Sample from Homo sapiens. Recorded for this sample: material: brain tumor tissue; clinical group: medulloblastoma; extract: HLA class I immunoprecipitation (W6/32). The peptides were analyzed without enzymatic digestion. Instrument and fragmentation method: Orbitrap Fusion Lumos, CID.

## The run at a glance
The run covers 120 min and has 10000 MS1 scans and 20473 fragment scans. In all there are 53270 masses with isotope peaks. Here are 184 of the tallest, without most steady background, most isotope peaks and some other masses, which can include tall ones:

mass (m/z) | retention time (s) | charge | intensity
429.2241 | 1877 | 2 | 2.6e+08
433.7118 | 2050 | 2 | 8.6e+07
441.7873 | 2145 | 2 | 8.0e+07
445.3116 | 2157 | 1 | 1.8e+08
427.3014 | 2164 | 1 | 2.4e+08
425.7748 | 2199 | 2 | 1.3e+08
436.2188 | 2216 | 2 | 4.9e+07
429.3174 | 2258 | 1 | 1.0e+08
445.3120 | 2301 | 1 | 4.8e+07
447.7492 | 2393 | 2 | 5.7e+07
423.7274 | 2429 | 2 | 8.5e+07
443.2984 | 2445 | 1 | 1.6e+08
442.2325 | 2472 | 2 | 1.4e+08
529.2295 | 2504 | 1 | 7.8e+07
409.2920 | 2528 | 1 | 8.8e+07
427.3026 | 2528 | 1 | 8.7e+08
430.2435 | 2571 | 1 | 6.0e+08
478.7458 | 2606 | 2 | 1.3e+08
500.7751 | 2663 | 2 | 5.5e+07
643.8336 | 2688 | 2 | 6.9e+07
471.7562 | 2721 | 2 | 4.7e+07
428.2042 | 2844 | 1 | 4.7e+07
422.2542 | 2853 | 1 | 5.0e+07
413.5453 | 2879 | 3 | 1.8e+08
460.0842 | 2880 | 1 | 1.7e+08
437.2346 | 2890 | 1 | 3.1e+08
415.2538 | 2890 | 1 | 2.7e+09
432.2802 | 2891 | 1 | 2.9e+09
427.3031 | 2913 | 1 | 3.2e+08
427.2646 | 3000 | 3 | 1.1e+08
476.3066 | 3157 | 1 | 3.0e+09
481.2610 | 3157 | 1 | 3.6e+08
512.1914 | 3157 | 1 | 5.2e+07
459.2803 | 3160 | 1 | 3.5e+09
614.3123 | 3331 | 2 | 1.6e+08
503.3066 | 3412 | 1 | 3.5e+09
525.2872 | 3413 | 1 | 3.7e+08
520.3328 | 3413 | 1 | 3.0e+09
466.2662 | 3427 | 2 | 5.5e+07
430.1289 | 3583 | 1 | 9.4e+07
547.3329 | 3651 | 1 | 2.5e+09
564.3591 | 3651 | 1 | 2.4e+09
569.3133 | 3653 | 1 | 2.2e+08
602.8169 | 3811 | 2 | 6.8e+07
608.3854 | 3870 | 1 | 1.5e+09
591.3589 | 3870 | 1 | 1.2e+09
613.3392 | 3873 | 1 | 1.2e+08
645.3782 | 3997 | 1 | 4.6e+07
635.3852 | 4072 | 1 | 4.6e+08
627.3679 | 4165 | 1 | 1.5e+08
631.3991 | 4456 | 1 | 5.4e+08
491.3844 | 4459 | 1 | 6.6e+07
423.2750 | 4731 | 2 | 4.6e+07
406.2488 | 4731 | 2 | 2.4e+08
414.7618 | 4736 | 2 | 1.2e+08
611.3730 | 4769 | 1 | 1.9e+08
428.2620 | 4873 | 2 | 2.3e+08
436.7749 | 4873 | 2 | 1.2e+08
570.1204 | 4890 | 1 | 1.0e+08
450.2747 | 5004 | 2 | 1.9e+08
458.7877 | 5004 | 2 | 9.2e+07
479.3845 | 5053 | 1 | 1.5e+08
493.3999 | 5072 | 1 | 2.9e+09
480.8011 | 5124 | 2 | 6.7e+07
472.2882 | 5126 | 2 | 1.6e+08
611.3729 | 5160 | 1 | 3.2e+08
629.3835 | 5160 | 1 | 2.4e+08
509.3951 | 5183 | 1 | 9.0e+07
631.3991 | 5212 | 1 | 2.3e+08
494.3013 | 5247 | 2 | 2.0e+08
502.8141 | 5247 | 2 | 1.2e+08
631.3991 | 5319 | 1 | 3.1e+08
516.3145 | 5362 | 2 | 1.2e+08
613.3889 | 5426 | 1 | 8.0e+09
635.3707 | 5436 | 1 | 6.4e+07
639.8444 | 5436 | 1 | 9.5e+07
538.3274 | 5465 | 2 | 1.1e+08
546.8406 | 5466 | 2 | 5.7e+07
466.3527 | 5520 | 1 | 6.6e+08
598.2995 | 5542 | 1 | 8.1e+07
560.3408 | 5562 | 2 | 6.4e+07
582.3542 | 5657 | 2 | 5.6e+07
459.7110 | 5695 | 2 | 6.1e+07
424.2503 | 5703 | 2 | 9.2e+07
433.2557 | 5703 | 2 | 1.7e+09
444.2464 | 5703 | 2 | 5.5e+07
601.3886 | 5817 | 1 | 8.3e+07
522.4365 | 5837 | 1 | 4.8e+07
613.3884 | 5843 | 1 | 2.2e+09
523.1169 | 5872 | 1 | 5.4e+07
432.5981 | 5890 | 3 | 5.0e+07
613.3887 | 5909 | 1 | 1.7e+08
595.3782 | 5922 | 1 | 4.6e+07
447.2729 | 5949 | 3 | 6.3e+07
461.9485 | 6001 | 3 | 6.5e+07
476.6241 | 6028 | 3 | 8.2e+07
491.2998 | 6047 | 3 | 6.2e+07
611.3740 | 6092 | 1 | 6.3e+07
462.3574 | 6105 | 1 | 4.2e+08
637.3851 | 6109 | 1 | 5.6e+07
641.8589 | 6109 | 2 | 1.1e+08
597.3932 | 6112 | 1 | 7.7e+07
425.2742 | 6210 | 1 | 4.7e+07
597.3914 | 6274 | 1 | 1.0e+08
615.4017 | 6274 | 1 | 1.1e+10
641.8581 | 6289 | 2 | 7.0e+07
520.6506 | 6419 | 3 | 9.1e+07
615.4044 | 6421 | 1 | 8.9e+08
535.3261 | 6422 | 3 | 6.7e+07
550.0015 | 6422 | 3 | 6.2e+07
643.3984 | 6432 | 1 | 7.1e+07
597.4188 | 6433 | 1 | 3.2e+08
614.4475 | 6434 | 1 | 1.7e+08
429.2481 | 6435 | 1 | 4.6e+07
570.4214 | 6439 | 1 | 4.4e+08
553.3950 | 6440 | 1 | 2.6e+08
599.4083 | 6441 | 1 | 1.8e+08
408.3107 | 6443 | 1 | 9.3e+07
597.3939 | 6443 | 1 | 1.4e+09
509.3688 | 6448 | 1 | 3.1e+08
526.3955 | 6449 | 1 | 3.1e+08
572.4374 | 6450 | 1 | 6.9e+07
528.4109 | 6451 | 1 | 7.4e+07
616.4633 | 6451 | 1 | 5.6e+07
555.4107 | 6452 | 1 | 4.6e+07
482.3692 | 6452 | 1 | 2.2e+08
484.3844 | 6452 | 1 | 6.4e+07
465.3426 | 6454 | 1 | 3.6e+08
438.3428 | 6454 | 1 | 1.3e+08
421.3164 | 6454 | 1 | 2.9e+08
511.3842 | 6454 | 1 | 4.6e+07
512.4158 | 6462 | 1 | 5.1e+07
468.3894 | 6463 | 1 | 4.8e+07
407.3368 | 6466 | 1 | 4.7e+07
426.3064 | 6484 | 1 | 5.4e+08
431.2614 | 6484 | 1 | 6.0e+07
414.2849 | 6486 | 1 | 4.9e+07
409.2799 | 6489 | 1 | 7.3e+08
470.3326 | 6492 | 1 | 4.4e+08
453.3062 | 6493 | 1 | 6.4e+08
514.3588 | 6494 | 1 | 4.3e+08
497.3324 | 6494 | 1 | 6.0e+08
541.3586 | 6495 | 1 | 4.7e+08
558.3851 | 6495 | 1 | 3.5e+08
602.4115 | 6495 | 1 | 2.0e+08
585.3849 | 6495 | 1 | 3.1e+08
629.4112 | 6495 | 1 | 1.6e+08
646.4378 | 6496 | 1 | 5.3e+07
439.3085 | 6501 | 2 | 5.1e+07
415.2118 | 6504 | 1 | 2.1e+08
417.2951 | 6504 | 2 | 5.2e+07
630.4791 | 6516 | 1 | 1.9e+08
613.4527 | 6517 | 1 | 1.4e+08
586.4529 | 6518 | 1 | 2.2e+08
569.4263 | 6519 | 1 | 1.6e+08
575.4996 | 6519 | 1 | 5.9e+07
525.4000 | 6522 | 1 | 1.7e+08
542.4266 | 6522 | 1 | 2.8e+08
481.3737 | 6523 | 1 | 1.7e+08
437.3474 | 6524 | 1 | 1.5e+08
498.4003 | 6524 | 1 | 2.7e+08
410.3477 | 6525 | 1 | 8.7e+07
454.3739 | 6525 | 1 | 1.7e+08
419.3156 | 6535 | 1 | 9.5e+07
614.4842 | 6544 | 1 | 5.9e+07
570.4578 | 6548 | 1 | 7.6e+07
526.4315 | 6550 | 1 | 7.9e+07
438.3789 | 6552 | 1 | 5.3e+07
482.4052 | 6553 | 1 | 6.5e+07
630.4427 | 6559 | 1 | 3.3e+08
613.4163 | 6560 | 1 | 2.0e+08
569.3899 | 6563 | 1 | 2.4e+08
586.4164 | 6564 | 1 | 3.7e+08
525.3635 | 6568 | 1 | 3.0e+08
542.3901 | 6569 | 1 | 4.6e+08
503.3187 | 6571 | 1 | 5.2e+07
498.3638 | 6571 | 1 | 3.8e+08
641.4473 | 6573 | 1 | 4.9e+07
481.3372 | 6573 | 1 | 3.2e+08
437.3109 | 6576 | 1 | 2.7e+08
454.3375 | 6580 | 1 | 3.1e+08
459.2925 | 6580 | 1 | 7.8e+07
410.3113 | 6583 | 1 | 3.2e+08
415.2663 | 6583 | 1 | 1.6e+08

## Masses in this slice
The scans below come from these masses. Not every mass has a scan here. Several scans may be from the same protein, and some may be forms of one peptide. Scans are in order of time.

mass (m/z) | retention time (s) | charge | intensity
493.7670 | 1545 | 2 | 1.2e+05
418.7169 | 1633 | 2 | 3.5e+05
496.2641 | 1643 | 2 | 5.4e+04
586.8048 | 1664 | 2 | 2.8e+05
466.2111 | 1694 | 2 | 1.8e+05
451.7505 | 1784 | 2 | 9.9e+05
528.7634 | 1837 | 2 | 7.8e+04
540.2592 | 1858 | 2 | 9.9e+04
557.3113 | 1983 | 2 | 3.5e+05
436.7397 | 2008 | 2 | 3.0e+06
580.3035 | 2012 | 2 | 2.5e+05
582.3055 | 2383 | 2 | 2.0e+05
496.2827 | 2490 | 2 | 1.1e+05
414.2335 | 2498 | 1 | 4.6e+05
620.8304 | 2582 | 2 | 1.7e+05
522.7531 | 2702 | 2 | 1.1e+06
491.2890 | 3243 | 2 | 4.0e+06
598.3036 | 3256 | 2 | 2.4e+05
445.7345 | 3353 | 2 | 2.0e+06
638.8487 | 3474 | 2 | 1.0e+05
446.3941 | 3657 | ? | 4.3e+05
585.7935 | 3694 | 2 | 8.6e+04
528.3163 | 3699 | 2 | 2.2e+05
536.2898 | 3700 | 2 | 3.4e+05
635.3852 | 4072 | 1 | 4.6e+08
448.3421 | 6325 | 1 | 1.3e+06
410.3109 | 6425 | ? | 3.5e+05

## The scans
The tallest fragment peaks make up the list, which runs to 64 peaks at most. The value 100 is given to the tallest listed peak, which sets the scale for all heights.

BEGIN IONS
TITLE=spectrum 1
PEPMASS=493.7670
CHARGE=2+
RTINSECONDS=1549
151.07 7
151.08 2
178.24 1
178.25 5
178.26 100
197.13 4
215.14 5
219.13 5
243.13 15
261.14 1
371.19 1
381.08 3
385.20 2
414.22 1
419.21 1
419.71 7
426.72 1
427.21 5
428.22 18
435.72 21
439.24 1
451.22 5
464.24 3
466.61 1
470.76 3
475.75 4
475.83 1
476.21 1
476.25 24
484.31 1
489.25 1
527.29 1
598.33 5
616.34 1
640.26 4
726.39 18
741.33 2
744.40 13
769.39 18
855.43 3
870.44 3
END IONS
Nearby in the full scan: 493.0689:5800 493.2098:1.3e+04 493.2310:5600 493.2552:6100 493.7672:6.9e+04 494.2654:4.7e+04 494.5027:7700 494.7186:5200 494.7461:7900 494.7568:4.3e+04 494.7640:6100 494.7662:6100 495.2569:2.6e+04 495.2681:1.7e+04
Potential peptides:
1) LEQRAQEL (prob. 99%)
Protein: Laminin subunit beta-2 (LAMB2, P55268)
What each peak is: 261.14 = y2+, 616.34 = y5+, 744.40 = y6+, 243.13 = b2+, 371.19 = b3+, 527.29 = b4+, 598.33 = b5+, 726.39 = b6+, 855.43 = b7+, 428.22 = b7++, 419.21 = b7-H2O++, 419.71 = b7-NH3++, 215.14 = a2+

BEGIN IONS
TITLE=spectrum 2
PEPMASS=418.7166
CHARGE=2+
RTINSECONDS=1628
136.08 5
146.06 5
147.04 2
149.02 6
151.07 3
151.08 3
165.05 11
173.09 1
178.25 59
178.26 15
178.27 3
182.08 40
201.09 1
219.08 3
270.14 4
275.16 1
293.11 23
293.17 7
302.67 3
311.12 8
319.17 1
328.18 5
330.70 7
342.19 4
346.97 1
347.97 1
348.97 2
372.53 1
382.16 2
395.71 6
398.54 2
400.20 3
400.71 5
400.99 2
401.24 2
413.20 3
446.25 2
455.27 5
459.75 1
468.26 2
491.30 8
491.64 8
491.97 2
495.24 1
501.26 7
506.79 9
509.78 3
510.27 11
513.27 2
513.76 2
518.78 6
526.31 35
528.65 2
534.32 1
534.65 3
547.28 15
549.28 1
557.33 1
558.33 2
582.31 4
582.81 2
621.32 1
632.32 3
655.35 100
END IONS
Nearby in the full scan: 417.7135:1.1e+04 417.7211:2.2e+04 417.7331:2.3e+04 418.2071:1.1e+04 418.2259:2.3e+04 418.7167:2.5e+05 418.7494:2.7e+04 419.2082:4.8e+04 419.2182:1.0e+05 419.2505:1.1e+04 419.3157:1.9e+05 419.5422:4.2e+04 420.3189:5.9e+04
Potential peptides:
1) GGARLAEY (prob. 98%)
Protein: Apolipoprotein A-I (APOA1, P02647)
What each peak is: 182.08 = y1+, 311.12 = y2+, 382.16 = y3+, 495.24 = y4+, 342.19 = b4+, 455.27 = b5+, 526.31 = b6+, 655.35 = b7+, 328.18 = b7++, 293.11 = y2-H2O+, 319.17 = b7-H2O++, 173.09 = int. AE-CO, 201.09 = int. AE, 136.08 = imm Y

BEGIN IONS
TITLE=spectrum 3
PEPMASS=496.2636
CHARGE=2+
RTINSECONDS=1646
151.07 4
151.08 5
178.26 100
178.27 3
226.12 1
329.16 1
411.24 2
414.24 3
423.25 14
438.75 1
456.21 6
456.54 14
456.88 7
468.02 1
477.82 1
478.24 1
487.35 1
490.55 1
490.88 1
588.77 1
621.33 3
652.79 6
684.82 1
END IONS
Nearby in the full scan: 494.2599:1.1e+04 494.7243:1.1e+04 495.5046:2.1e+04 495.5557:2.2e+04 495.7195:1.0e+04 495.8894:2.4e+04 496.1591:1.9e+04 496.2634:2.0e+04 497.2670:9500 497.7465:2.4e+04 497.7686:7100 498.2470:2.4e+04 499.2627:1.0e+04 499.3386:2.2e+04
Potential peptides: none found

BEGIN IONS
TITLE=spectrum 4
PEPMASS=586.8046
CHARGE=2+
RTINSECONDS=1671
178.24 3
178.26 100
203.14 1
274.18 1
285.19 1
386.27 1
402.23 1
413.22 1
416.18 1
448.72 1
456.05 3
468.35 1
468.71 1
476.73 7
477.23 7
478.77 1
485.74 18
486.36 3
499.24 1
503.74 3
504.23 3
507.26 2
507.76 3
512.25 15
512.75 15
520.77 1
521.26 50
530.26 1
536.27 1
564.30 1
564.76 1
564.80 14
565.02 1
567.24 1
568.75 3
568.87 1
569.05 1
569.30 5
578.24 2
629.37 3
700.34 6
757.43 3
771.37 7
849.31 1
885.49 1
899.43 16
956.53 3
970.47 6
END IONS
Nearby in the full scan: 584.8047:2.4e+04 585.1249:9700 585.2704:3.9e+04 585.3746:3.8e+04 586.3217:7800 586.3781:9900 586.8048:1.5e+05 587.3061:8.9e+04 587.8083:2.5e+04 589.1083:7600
Potential peptides:
1) SEAQQRAQAAL (prob. 99%)
Protein: Laminin subunit beta-2 (LAMB2, P55268)
What each peak is: 203.14 = y2+, 274.18 = y3+, 402.23 = y4+, 629.37 = y6+, 757.43 = y7+, 885.49 = y8+, 956.53 = y9+, 478.77 = y9++, 416.18 = b4+, 700.34 = b6+, 771.37 = b7+, 899.43 = b8+, 970.47 = b9+, 485.74 = b9++, 521.26 = b10++, 476.73 = b9-H2O++, 477.23 = b9-NH3++, 512.25 = b10-H2O++, 512.75 = b10-NH3++

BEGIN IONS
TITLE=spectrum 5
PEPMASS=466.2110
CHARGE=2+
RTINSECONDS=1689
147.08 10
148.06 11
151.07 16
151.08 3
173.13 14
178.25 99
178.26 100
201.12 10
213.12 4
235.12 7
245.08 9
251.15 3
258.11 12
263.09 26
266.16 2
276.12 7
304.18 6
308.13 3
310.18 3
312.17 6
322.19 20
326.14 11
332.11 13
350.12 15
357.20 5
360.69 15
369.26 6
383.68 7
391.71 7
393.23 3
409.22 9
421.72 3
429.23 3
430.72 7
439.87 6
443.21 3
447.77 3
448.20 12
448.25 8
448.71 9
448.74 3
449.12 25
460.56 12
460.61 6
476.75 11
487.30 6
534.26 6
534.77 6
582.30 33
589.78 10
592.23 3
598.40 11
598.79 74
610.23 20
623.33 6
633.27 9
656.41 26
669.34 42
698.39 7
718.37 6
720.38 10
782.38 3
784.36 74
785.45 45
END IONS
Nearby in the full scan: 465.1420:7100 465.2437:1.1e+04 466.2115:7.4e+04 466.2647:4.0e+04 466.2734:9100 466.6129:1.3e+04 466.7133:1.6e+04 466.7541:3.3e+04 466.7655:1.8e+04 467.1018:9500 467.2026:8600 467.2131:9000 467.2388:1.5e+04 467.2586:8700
Potential peptides:
1) HLAPYSDE (prob. 98%)
Protein: Apolipoprotein A-I (APOA1, P02647)
What each peak is: 148.06 = y1+, 263.09 = y2+, 350.12 = y3+, 610.23 = y5+, 251.15 = b2+, 322.19 = b3+, 582.30 = b5+, 669.34 = b6+, 784.36 = b7+, 245.08 = y2-H2O+, 332.11 = y3-H2O+, 592.23 = y5-H2O+, 304.18 = b3-H2O+, 383.68 = b7-H2O++

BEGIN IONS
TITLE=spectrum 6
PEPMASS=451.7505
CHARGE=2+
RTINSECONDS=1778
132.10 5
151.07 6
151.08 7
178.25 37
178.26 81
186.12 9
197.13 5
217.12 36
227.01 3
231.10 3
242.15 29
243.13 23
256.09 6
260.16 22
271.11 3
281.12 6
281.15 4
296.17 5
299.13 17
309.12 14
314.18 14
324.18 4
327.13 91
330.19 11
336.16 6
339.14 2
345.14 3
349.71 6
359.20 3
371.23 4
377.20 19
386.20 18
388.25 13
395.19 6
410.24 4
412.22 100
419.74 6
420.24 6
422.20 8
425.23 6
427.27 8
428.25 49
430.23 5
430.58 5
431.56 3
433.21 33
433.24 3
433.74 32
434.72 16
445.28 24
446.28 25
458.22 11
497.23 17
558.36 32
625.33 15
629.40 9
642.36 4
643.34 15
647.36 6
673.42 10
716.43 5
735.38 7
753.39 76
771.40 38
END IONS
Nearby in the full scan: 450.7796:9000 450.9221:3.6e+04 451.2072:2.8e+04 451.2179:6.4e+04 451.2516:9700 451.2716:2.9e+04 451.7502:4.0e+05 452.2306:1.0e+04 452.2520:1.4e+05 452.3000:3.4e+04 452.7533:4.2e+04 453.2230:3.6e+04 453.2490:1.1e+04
Potential peptides:
1) EGSALGKQL (prob. 99%)
Protein: Apolipoprotein A-I (APOA1, P02647)
What each peak is: 132.10 = y1+, 260.16 = y2+, 388.25 = y3+, 445.28 = y4+, 558.36 = y5+, 629.40 = y6+, 716.43 = y7+, 345.14 = b4+, 458.22 = b5+, 643.34 = b7+, 771.40 = b8+, 386.20 = b8++, 242.15 = y2-H2O+, 243.13 = y2-NH3+, 371.23 = y3-NH3+, 427.27 = y4-H2O+, 428.25 = y4-NH3+, 349.71 = y7-H2O++, 256.09 = b3-H2O+, 327.13 = b4-H2O+, 497.23 = b6-H2O+, 625.33 = b7-H2O+, 753.39 = b8-H2O+, 377.20 = b8-H2O++, 430.23 = a5+, 186.12 = int. GK, 314.18 = int. GKQ

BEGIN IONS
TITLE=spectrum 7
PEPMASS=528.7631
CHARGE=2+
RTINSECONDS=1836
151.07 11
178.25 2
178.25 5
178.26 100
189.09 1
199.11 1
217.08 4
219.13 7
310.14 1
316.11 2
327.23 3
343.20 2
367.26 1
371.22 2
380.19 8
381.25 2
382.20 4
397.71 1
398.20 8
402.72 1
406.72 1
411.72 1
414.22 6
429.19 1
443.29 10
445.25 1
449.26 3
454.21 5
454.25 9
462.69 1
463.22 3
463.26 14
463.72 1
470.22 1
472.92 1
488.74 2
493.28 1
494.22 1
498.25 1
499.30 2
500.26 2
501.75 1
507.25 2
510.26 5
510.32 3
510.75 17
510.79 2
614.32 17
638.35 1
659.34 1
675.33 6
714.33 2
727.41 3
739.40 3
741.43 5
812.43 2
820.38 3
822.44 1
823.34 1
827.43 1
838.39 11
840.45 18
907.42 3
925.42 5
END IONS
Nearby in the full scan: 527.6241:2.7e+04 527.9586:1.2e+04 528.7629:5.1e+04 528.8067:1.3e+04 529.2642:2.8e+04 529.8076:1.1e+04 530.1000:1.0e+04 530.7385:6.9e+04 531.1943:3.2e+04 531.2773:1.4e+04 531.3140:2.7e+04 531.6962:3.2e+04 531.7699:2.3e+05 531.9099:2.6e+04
Potential peptides:
1) SETTKGAYSL (prob. 99%)
Protein: Tyrosine-protein kinase Yes (YES1, P07947) (or a close relative)
What each peak is: 219.13 = y2+, 382.20 = y3+, 510.26 = y5+, 638.35 = y6+, 739.40 = y7+, 840.45 = y8+, 217.08 = b2+, 675.33 = b7+, 838.39 = b8+, 925.42 = b9+, 463.22 = b9++, 822.44 = y8-H2O+, 411.72 = y8-H2O++, 820.38 = b8-H2O+, 907.42 = b9-H2O+, 454.21 = b9-H2O++, 189.09 = a2+

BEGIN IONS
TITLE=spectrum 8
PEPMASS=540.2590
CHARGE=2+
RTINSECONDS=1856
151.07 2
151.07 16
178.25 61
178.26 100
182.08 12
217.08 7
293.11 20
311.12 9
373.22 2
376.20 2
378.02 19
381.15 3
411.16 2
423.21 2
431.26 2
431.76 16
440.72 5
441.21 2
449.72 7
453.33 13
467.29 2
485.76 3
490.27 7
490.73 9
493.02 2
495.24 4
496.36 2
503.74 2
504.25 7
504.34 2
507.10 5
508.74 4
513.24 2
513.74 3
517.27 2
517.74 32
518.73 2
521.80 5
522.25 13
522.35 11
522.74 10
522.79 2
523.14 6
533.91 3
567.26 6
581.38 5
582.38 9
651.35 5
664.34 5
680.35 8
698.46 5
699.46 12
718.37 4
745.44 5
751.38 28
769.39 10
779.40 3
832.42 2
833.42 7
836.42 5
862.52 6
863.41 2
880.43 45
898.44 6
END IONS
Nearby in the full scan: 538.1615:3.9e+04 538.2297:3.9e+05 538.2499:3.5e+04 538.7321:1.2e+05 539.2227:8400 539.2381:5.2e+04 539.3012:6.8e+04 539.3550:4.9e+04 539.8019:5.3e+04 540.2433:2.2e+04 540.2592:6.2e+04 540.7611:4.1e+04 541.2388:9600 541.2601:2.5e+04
Compared with scan 2, this peptide measures about 243.08 Da heavier. Shared peaks include that scan's y1+, y2+ and y4+. Shifted by that mass, divided by the ion's charge: scan 2's b6+ to 769.39 (b8+ here), b7+ to 898.44 (b9+ here), b7++ to 449.72 (b9++ here).
Potential peptides:
1) ENGGARLAEY (prob. 99%)
Protein: Apolipoprotein A-I (APOA1, P02647)
What each peak is: 182.08 = y1+, 311.12 = y2+, 495.24 = y4+, 651.35 = y5+, 779.40 = y7+, 836.42 = y8+, 769.39 = b8+, 898.44 = b9+, 449.72 = b9++, 293.11 = y2-H2O+, 411.16 = b5-H2O+, 567.26 = b6-H2O+, 680.35 = b7-H2O+, 751.38 = b8-H2O+, 376.20 = b8-H2O++, 880.43 = b9-H2O+, 440.72 = b9-H2O++, 441.21 = b9-NH3++

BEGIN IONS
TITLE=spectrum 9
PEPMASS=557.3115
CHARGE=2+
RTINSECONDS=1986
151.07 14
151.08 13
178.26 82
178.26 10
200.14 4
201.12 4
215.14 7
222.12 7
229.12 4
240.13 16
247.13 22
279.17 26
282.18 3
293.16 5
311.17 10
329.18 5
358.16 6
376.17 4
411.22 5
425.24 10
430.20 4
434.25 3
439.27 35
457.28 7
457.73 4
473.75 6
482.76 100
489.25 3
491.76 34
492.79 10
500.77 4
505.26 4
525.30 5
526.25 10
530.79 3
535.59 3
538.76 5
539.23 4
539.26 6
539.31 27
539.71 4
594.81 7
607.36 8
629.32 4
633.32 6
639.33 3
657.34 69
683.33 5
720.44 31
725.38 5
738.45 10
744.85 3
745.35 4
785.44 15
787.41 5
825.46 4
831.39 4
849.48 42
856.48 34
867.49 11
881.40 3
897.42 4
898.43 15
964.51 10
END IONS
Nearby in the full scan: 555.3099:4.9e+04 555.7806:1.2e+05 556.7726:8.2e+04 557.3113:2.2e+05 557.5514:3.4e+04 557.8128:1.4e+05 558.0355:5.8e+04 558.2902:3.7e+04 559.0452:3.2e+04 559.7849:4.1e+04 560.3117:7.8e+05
Potential peptides:
1) EKAKPALEDL (prob. 99%)
Protein: Apolipoprotein A-I (APOA1, P02647)
What each peak is: 247.13 = y2+, 376.17 = y3+, 489.25 = y4+, 657.34 = y6+, 785.44 = y7+, 856.48 = y8+, 492.79 = y9++, 329.18 = b3+, 457.28 = b4+, 738.45 = b7+, 867.49 = b8+, 434.25 = b8++, 491.76 = b9++, 229.12 = y2-H2O+, 358.16 = y3-H2O+, 639.33 = y6-H2O+, 240.13 = b2-H2O+, 311.17 = b3-H2O+, 439.27 = b4-H2O+, 607.36 = b6-H2O+, 720.44 = b7-H2O+, 849.48 = b8-H2O+, 425.24 = b8-H2O++, 964.51 = b9-H2O+, 482.76 = b9-H2O++, 200.14 = int. KA, 282.18 = int. PAL, 411.22 = int. PALE, 526.25 = int. PALED

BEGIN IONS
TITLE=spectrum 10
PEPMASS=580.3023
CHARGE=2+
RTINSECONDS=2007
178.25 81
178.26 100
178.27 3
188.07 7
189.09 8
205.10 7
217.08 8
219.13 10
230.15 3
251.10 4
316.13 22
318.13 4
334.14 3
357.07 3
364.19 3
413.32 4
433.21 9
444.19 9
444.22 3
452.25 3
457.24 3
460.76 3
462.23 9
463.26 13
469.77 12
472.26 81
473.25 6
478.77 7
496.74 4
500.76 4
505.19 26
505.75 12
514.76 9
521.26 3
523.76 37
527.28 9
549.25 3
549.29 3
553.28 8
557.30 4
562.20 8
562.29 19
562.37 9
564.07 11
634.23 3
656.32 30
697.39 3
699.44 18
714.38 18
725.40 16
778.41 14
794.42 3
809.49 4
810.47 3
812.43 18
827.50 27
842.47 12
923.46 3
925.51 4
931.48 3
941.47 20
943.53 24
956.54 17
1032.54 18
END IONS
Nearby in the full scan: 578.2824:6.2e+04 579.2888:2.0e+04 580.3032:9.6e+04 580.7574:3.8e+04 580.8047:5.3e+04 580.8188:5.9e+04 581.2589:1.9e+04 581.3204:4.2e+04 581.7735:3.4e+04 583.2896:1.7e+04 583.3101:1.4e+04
Potential peptides:
1) SETKKGFYSL (prob. 99%)
Protein: Src-like-adapter (SLA, Q13239)
What each peak is: 219.13 = y2+, 714.38 = y6+, 842.47 = y7+, 943.53 = y8+, 472.26 = y8++, 217.08 = b2+, 318.13 = b3+, 778.41 = b7+, 941.47 = b8+, 514.76 = b9++, 364.19 = y3-H2O+, 925.51 = y8-H2O+, 463.26 = y8-H2O++, 923.46 = b8-H2O+, 462.23 = b8-H2O++, 505.75 = b9-H2O++, 189.09 = a2+
Apparently also in the isolation window: KTKEVIQEW (2+), giving 205.10 = y1+, 230.15 = b2+, 334.14 = y2+, 699.44 = b6+, 827.50 = b7+, 931.48 = y7+, 956.54 = b8+, 1032.54 = y8+

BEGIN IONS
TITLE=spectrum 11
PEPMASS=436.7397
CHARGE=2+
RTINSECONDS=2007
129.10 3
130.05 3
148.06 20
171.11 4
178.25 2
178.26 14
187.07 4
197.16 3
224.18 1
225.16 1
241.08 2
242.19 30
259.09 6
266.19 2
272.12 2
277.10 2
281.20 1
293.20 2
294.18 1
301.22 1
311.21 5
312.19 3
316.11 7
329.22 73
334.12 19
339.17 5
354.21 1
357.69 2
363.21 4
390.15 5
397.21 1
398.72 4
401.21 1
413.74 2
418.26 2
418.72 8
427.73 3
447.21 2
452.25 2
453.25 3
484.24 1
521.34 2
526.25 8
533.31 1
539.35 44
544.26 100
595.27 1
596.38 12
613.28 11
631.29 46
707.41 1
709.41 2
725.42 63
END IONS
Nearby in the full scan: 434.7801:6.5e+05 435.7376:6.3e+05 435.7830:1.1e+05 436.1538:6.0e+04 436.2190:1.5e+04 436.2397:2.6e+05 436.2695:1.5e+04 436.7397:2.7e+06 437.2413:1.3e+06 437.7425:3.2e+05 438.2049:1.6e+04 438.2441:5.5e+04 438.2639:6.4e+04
Potential peptides:
1) KLSPLGEE (prob. 99%)
Protein: Apolipoprotein A-I (APOA1, P02647)
What each peak is: 148.06 = y1+, 277.10 = y2+, 334.12 = y3+, 447.21 = y4+, 544.26 = y5+, 631.29 = y6+, 242.19 = b2+, 329.22 = b3+, 539.35 = b5+, 596.38 = b6+, 725.42 = b7+, 363.21 = b7++, 130.05 = y1-H2O+, 259.09 = y2-H2O+, 316.11 = y3-H2O+, 526.25 = y5-H2O+, 613.28 = y6-H2O+, 224.18 = b2-H2O+, 225.16 = b2-NH3+, 311.21 = b3-H2O+, 312.19 = b3-NH3+, 521.34 = b5-H2O+, 707.41 = b7-H2O+, 354.21 = b7-H2O++, 301.22 = a3+, 427.73 = parent-H2O++, 171.11 = int. LG, 187.07 = int. GE, 397.21 = int. PLGE

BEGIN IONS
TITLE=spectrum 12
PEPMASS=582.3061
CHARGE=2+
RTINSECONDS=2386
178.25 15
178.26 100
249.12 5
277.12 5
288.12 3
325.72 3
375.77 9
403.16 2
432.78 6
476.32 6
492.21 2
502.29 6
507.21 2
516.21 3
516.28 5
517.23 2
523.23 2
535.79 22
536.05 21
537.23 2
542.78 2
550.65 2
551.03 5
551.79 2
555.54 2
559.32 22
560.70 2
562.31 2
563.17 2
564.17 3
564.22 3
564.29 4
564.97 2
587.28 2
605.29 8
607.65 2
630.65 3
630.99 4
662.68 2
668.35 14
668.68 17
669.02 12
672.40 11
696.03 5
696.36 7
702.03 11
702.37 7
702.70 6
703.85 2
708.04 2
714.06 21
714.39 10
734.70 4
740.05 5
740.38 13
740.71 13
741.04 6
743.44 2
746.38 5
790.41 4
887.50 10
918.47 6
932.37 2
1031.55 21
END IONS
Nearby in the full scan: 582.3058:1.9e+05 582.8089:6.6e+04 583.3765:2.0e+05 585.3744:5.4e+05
Potential peptides:
1) FEGSALGKQLN (prob. 99%)
Protein: Apolipoprotein A-I (APOA1, P02647)
What each peak is: 559.32 = y5+, 672.40 = y6+, 743.44 = y7+, 887.50 = y9+, 277.12 = b2+, 492.21 = b5+, 605.29 = b6+, 790.41 = b8+, 918.47 = b9+, 1031.55 = b10+, 516.28 = b10++, 403.16 = b4-H2O+, 587.28 = b6-H2O+, 249.12 = a2+

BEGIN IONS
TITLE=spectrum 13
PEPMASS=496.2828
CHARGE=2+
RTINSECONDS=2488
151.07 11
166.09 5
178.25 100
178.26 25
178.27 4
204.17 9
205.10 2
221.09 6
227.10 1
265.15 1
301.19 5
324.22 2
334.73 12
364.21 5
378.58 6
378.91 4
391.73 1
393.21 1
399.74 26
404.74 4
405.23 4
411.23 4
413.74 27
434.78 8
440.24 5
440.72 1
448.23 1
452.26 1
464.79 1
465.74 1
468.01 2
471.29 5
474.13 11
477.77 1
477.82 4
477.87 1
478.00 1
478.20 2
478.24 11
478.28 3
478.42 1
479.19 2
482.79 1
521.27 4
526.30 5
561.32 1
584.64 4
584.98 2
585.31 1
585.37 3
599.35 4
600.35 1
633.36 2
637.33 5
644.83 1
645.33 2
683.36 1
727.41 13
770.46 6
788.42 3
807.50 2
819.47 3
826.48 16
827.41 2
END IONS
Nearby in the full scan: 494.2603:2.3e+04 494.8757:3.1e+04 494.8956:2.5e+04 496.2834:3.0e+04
Potential peptides:
1) TAKGIQQVF (prob. 99%)
Protein: GTPase IMAP family member 8 (GIMAP8, Q8ND71)
What each peak is: 166.09 = y1+, 265.15 = y2+, 393.21 = y3+, 521.27 = y4+, 819.47 = y7+, 301.19 = b3+, 471.29 = b5+, 599.35 = b6+, 727.41 = b7+, 364.21 = b7++, 826.48 = b8+, 413.74 = b8++, 404.74 = b8-H2O++, 405.23 = b8-NH3++

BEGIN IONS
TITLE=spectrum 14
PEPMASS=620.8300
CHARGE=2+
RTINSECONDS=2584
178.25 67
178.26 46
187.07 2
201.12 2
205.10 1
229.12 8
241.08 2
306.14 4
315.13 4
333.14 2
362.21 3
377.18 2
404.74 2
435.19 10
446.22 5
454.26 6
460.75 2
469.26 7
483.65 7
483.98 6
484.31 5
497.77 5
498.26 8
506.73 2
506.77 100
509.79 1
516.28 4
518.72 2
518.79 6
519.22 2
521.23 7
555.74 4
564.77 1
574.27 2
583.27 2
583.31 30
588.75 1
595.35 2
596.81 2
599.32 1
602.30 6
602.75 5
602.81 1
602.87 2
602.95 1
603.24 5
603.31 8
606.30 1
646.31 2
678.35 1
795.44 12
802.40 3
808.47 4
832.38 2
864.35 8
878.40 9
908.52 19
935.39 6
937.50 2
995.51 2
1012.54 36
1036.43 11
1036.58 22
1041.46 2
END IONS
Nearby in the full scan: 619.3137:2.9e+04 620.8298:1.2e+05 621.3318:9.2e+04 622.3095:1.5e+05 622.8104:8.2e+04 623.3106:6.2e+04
Potential peptides:
1) VEPLRAELQEG (prob. 99%)
Protein: Apolipoprotein A-I (APOA1, P02647)
What each peak is: 333.14 = y3+, 446.22 = y4+, 646.31 = y6+, 802.40 = y7+, 1012.54 = y9+, 506.77 = y9++, 229.12 = b2+, 595.35 = b5+, 795.44 = b7+, 908.52 = b8+, 1036.58 = b9+, 518.79 = b9++, 583.31 = b10++, 187.07 = y2-H2O+, 315.13 = y3-H2O+, 995.51 = y9-NH3+, 497.77 = y9-H2O++, 498.26 = y9-NH3++, 509.79 = b9-H2O++, 201.12 = a2+

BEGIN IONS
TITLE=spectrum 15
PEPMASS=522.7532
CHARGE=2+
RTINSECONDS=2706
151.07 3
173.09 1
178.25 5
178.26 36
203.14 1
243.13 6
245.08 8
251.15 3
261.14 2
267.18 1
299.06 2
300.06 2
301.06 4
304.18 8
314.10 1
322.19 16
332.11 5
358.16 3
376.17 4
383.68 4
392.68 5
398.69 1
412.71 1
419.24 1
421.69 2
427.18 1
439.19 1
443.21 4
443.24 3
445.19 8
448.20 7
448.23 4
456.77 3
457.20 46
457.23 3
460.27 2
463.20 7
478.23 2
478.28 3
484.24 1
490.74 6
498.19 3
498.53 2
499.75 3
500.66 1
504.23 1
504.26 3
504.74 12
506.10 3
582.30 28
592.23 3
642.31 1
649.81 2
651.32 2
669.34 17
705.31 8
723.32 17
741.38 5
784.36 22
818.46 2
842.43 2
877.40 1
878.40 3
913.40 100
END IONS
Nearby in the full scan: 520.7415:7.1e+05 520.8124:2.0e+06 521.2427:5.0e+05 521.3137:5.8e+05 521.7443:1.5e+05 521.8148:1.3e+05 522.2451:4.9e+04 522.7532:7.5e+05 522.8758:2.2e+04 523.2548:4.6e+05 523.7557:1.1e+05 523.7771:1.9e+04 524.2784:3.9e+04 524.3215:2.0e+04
Against scan 5, this peptide measures about 113.08 Da heavier. Recurring here: scan 5's b2+, b3+, b5+, b6+ and b7+. Shifted by that mass: scan 5's y1+ to 261.14 (y2+ here), y2+ to 376.17 (y3+ here), y3+ to 463.20 (y4+ here), y5+ to 723.32 (y6+ here).
Potential peptides:
1) HLAPYSDEL (prob. 99%)
Protein: Apolipoprotein A-I (APOA1, P02647)
What each peak is: 261.14 = y2+, 376.17 = y3+, 463.20 = y4+, 723.32 = y6+, 251.15 = b2+, 322.19 = b3+, 419.24 = b4+, 582.30 = b5+, 669.34 = b6+, 784.36 = b7+, 392.68 = b7++, 913.40 = b8+, 457.20 = b8++, 243.13 = y2-H2O+, 358.16 = y3-H2O+, 445.19 = y4-H2O+, 705.31 = y6-H2O+, 304.18 = b3-H2O+, 651.32 = b6-H2O+, 383.68 = b7-H2O++, 448.20 = b8-H2O++, 245.08 = int. DE, 314.10 = int. SDE-H2O, 332.11 = int. SDE, 592.23 = int. PYSDE

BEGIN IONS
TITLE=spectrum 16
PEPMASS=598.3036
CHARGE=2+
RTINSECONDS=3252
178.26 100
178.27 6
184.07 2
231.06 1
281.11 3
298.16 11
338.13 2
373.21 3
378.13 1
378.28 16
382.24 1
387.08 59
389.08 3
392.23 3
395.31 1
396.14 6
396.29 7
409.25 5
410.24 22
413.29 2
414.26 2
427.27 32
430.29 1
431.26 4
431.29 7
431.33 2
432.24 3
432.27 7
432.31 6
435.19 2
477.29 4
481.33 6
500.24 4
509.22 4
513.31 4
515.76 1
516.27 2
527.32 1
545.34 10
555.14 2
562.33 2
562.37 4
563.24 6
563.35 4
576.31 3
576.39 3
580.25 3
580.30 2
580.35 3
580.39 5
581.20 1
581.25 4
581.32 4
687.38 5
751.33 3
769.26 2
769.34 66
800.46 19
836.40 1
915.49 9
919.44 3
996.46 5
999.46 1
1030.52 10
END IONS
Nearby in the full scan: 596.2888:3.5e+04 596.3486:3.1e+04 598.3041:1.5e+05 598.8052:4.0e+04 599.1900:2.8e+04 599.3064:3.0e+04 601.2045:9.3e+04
Potential peptides:
1) AKVQPYLDDF (prob. 99%)
Protein: Apolipoprotein A-I (APOA1, P02647)
What each peak is: 281.11 = y2+, 396.14 = y3+, 509.22 = y4+, 769.34 = y6+, 996.46 = y8+, 427.27 = b4+, 687.38 = b6+, 800.46 = b7+, 915.49 = b8+, 1030.52 = b9+, 515.76 = b9++, 378.13 = y3-H2O+, 751.33 = y6-H2O+, 409.25 = b4-H2O+, 410.24 = b4-NH3+

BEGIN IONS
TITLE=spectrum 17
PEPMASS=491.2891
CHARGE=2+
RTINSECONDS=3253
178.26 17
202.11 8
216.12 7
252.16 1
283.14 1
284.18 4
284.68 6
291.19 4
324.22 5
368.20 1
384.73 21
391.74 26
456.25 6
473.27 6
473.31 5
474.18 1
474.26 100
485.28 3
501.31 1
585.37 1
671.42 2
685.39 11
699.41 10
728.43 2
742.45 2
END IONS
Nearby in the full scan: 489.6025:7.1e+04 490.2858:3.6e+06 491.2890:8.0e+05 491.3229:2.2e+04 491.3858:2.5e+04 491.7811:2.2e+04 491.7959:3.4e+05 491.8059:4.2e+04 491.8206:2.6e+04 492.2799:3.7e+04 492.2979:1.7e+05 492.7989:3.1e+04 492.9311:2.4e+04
Potential peptides: no peptide assigned

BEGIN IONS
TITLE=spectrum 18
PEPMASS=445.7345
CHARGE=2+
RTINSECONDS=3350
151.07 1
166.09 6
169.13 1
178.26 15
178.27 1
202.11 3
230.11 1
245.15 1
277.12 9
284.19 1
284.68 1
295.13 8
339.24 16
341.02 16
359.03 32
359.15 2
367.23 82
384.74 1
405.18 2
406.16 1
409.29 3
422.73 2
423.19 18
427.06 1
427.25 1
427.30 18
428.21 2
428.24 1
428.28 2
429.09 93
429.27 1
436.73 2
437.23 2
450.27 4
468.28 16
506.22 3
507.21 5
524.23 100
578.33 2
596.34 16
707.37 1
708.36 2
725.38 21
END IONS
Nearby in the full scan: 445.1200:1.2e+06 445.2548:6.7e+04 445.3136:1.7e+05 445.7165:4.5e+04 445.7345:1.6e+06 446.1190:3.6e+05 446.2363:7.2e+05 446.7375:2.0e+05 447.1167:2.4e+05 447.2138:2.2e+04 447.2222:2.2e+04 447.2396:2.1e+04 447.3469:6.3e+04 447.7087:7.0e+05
Potential peptides:
1) LGPVTQEF (prob. 99%)
Protein: Apolipoprotein A-I (APOA1, P02647)
What each peak is: 166.09 = y1+, 295.13 = y2+, 423.19 = y3+, 524.23 = y4+, 367.23 = b4+, 468.28 = b5+, 596.34 = b6+, 725.38 = b7+, 277.12 = y2-H2O+, 405.18 = y3-H2O+, 406.16 = y3-NH3+, 506.22 = y4-H2O+, 507.21 = y4-NH3+, 450.27 = b5-H2O+, 578.33 = b6-H2O+, 707.37 = b7-H2O+, 708.36 = b7-NH3+, 339.24 = a4+, 436.73 = parent-H2O++, 230.11 = int. TQ, 359.15 = int. TQE, 437.23 = parent-H2O++ isotope

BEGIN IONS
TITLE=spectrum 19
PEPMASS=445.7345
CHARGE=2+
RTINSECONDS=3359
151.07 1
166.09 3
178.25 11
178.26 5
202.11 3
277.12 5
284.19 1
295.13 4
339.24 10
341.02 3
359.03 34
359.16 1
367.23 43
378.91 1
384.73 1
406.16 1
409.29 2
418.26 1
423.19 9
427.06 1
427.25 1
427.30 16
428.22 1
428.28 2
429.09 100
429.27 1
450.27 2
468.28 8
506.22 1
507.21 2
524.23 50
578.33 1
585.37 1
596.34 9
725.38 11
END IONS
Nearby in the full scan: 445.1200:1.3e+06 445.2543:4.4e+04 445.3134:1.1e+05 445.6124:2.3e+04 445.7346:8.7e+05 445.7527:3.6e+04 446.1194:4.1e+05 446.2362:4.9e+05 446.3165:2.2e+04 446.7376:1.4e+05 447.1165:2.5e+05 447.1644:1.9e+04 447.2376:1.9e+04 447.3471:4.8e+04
The same precursor as scan 18 and at about the same time. Recurring here: that scan's b4+, b5+, b6+, b7+, y1+, y2+, y3+ and y4+.
Potential peptides:
1) LGPVTQEF (prob. 99%)
Protein: Apolipoprotein A-I (APOA1, P02647)
What each peak is: 166.09 = y1+, 295.13 = y2+, 423.19 = y3+, 524.23 = y4+, 367.23 = b4+, 468.28 = b5+, 596.34 = b6+, 725.38 = b7+, 277.12 = y2-H2O+, 406.16 = y3-NH3+, 506.22 = y4-H2O+, 507.21 = y4-NH3+, 450.27 = b5-H2O+, 578.33 = b6-H2O+, 339.24 = a4+, 359.16 = int. TQE

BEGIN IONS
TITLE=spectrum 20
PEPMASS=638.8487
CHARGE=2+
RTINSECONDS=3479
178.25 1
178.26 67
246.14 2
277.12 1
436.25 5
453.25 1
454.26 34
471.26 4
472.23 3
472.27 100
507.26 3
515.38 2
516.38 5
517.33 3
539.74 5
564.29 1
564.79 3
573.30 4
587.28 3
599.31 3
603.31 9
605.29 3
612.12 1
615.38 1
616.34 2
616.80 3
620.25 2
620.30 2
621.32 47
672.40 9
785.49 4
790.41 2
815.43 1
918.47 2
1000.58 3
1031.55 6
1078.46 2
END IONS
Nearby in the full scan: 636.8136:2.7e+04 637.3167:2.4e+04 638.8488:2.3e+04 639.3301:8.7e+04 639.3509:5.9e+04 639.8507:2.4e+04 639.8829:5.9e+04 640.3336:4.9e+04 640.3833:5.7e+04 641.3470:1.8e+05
Compared with scan 12, this peptide measures about 113.09 Da heavier. Recurring here: that scan's b2+, b6+, b8+, b9+ and b10+. Shifted by that mass: scan 12's y5+ to 672.40 (y6+ here), y6+ to 785.49 (y7+ here), y9+ to 1000.58 (y10+ here).
Potential peptides:
1) FEGSALGKQLNL (prob. 90%)
Protein: Apolipoprotein A-I (APOA1, P02647)
What each peak is: 246.14 = y2+, 615.38 = y5+, 672.40 = y6+, 785.49 = y7+, 1000.58 = y10+, 277.12 = b2+, 605.29 = b6+, 790.41 = b8+, 918.47 = b9+, 1031.55 = b10+, 573.30 = b11++, 587.28 = b6-H2O+, 564.29 = b11-H2O++, 564.79 = b11-NH3++

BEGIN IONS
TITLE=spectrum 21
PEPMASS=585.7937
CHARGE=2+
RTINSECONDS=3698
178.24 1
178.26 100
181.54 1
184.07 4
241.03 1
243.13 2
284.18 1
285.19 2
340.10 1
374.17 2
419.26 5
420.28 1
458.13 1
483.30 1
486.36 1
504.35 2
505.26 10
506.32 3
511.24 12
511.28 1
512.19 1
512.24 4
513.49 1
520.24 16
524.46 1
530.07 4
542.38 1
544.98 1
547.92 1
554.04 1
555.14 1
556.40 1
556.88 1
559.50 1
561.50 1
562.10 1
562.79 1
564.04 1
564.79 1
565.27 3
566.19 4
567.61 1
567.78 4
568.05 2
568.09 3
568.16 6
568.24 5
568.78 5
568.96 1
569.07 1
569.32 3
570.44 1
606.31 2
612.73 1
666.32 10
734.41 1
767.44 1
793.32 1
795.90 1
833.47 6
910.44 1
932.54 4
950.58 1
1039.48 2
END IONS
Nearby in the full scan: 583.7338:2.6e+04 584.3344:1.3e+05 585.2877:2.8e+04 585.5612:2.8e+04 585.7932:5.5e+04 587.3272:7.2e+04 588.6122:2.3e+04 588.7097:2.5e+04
Potential peptides:
1) HEALNTPFEL (prob. 90%)
Protein: Protein NYNRIN (NYNRIN, Q9P2P1)
What each peak is: 505.26 = y4+, 606.31 = y5+, 565.27 = b5+, 666.32 = b6+, 910.44 = b8+, 1039.48 = b9+, 520.24 = b9++, 243.13 = y2-H2O+, 511.24 = b9-H2O++, 374.17 = int. PFE

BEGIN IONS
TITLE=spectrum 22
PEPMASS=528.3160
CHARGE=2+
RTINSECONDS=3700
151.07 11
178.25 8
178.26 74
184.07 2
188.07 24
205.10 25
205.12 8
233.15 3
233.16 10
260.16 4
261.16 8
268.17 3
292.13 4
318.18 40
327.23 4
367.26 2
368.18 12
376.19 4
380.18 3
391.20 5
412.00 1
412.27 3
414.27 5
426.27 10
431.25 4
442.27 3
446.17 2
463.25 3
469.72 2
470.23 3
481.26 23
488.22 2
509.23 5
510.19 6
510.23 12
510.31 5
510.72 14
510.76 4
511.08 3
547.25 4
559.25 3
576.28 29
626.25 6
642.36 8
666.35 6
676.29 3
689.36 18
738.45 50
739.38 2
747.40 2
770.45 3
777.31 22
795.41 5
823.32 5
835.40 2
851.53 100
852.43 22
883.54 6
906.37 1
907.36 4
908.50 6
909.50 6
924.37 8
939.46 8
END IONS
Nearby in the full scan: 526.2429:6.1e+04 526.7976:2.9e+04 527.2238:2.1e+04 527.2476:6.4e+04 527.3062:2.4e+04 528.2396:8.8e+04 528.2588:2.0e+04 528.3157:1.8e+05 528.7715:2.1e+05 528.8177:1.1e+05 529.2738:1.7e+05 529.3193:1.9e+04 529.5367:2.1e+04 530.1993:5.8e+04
Potential peptides:
1) ATLKNPILW (prob. 99%)
Protein: Dolichyl-diphosphooligosaccharide--protein glycosyltransferase subunit 2 (RPN2, P04844)
What each peak is: 205.10 = y1+, 318.18 = y2+, 642.36 = y5+, 770.45 = y6+, 883.54 = y7+, 442.27 = y7++, 414.27 = b4+, 738.45 = b7+, 851.53 = b8+, 426.27 = b8++, 510.31 = y4-H2O+, 268.17 = b3-H2O+
Apparently also in the isolation window: FLDGNEM(+15.99)TL (2+), giving 233.15 = y2+, 261.16 = b2+, 376.19 = b3+, 380.18 = y3+, 509.23 = y4+, 547.25 = b5+, 676.29 = b6+, 823.32 = b7+, 924.37 = b8+

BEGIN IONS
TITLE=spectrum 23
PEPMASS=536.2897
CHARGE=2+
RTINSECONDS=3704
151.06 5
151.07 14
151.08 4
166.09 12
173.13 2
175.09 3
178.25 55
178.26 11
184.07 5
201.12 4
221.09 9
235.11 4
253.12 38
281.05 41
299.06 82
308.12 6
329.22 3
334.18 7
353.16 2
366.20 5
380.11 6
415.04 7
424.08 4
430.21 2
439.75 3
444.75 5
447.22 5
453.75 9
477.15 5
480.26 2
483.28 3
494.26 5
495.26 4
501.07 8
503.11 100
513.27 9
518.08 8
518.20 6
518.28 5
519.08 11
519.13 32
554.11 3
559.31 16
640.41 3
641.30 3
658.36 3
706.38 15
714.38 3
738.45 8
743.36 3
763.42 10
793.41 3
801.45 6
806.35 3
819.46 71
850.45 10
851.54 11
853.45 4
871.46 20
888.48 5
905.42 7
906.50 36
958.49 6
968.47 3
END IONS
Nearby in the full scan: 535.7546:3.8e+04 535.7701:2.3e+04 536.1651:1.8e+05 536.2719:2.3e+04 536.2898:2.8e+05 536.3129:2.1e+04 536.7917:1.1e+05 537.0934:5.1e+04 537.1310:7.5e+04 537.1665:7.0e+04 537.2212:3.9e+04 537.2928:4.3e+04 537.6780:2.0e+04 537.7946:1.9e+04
Potential peptides:
1) LSKTEFLSF (prob. 99%)
Protein: Protein S100-A11 (S100A11, P31949)
What each peak is: 166.09 = y1+, 253.12 = y2+, 366.20 = y3+, 513.27 = y4+, 743.36 = y6+, 871.46 = y7+, 958.49 = y8+, 201.12 = b2+, 329.22 = b3+, 559.31 = b5+, 706.38 = b6+, 819.46 = b7+, 906.50 = b8+, 453.75 = b8++, 235.11 = y2-H2O+, 495.26 = y4-H2O+, 853.45 = y7-H2O+, 801.45 = b7-H2O+, 888.48 = b8-H2O+, 444.75 = b8-H2O++, 173.13 = a2+
Apparently also in the isolation window: AVMGASAAM(+15.99)VF (2+), giving 430.21 = b5+, 641.30 = y6+, 806.35 = b9+, 905.42 = b10+

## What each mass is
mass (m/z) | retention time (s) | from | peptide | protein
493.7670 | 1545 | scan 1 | LEQRAQEL | LAMB2
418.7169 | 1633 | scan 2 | GGARLAEY | APOA1
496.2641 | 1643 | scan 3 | unknown | -
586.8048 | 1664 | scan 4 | SEAQQRAQAAL | LAMB2
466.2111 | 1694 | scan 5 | HLAPYSDE | APOA1
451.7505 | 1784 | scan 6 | EGSALGKQL | APOA1
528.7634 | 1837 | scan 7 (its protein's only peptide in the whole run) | SETTKGAYSL | YES1 (or a close relative) (rests on one peptide)
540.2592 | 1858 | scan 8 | ENGGARLAEY | APOA1
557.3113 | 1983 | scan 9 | EKAKPALEDL | APOA1
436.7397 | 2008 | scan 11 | KLSPLGEE | APOA1
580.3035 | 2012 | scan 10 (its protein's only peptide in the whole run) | SETKKGFYSL | SLA (rests on one peptide)
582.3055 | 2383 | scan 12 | FEGSALGKQLN | APOA1
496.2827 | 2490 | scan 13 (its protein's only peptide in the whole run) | TAKGIQQVF | GIMAP8 (rests on one peptide)
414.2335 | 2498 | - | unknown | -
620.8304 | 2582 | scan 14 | VEPLRAELQEG | APOA1
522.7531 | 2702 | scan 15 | HLAPYSDEL | APOA1
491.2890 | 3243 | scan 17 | unknown | -
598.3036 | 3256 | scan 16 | AKVQPYLDDF | APOA1
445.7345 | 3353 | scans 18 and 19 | LGPVTQEF | APOA1
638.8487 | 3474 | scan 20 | FEGSALGKQLNL | APOA1
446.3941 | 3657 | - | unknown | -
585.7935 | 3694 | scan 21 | HEALNTPFEL | NYNRIN
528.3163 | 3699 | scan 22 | ATLKNPILW | RPN2
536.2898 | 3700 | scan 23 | LSKTEFLSF | S100A11
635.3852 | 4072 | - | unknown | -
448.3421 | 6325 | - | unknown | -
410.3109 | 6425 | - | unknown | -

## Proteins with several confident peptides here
- Scans 1 and 4: 2 peptides of Laminin subunit beta-2 (LAMB2, P55268). These scans cover residues 1211-1218 and 1485-1495 of its 1798 residues.
- Scans 2, 5, 6, 8, 9, 11, 12, 14, 15, 16, 18, 19 and 20: 12 peptides of Apolipoprotein A-I (APOA1, P02647). These scans cover residues 57-68, 88-95, 119-128, 143-153, 164-171, 186-194, 207-216 and 229-238 of its 267 residues.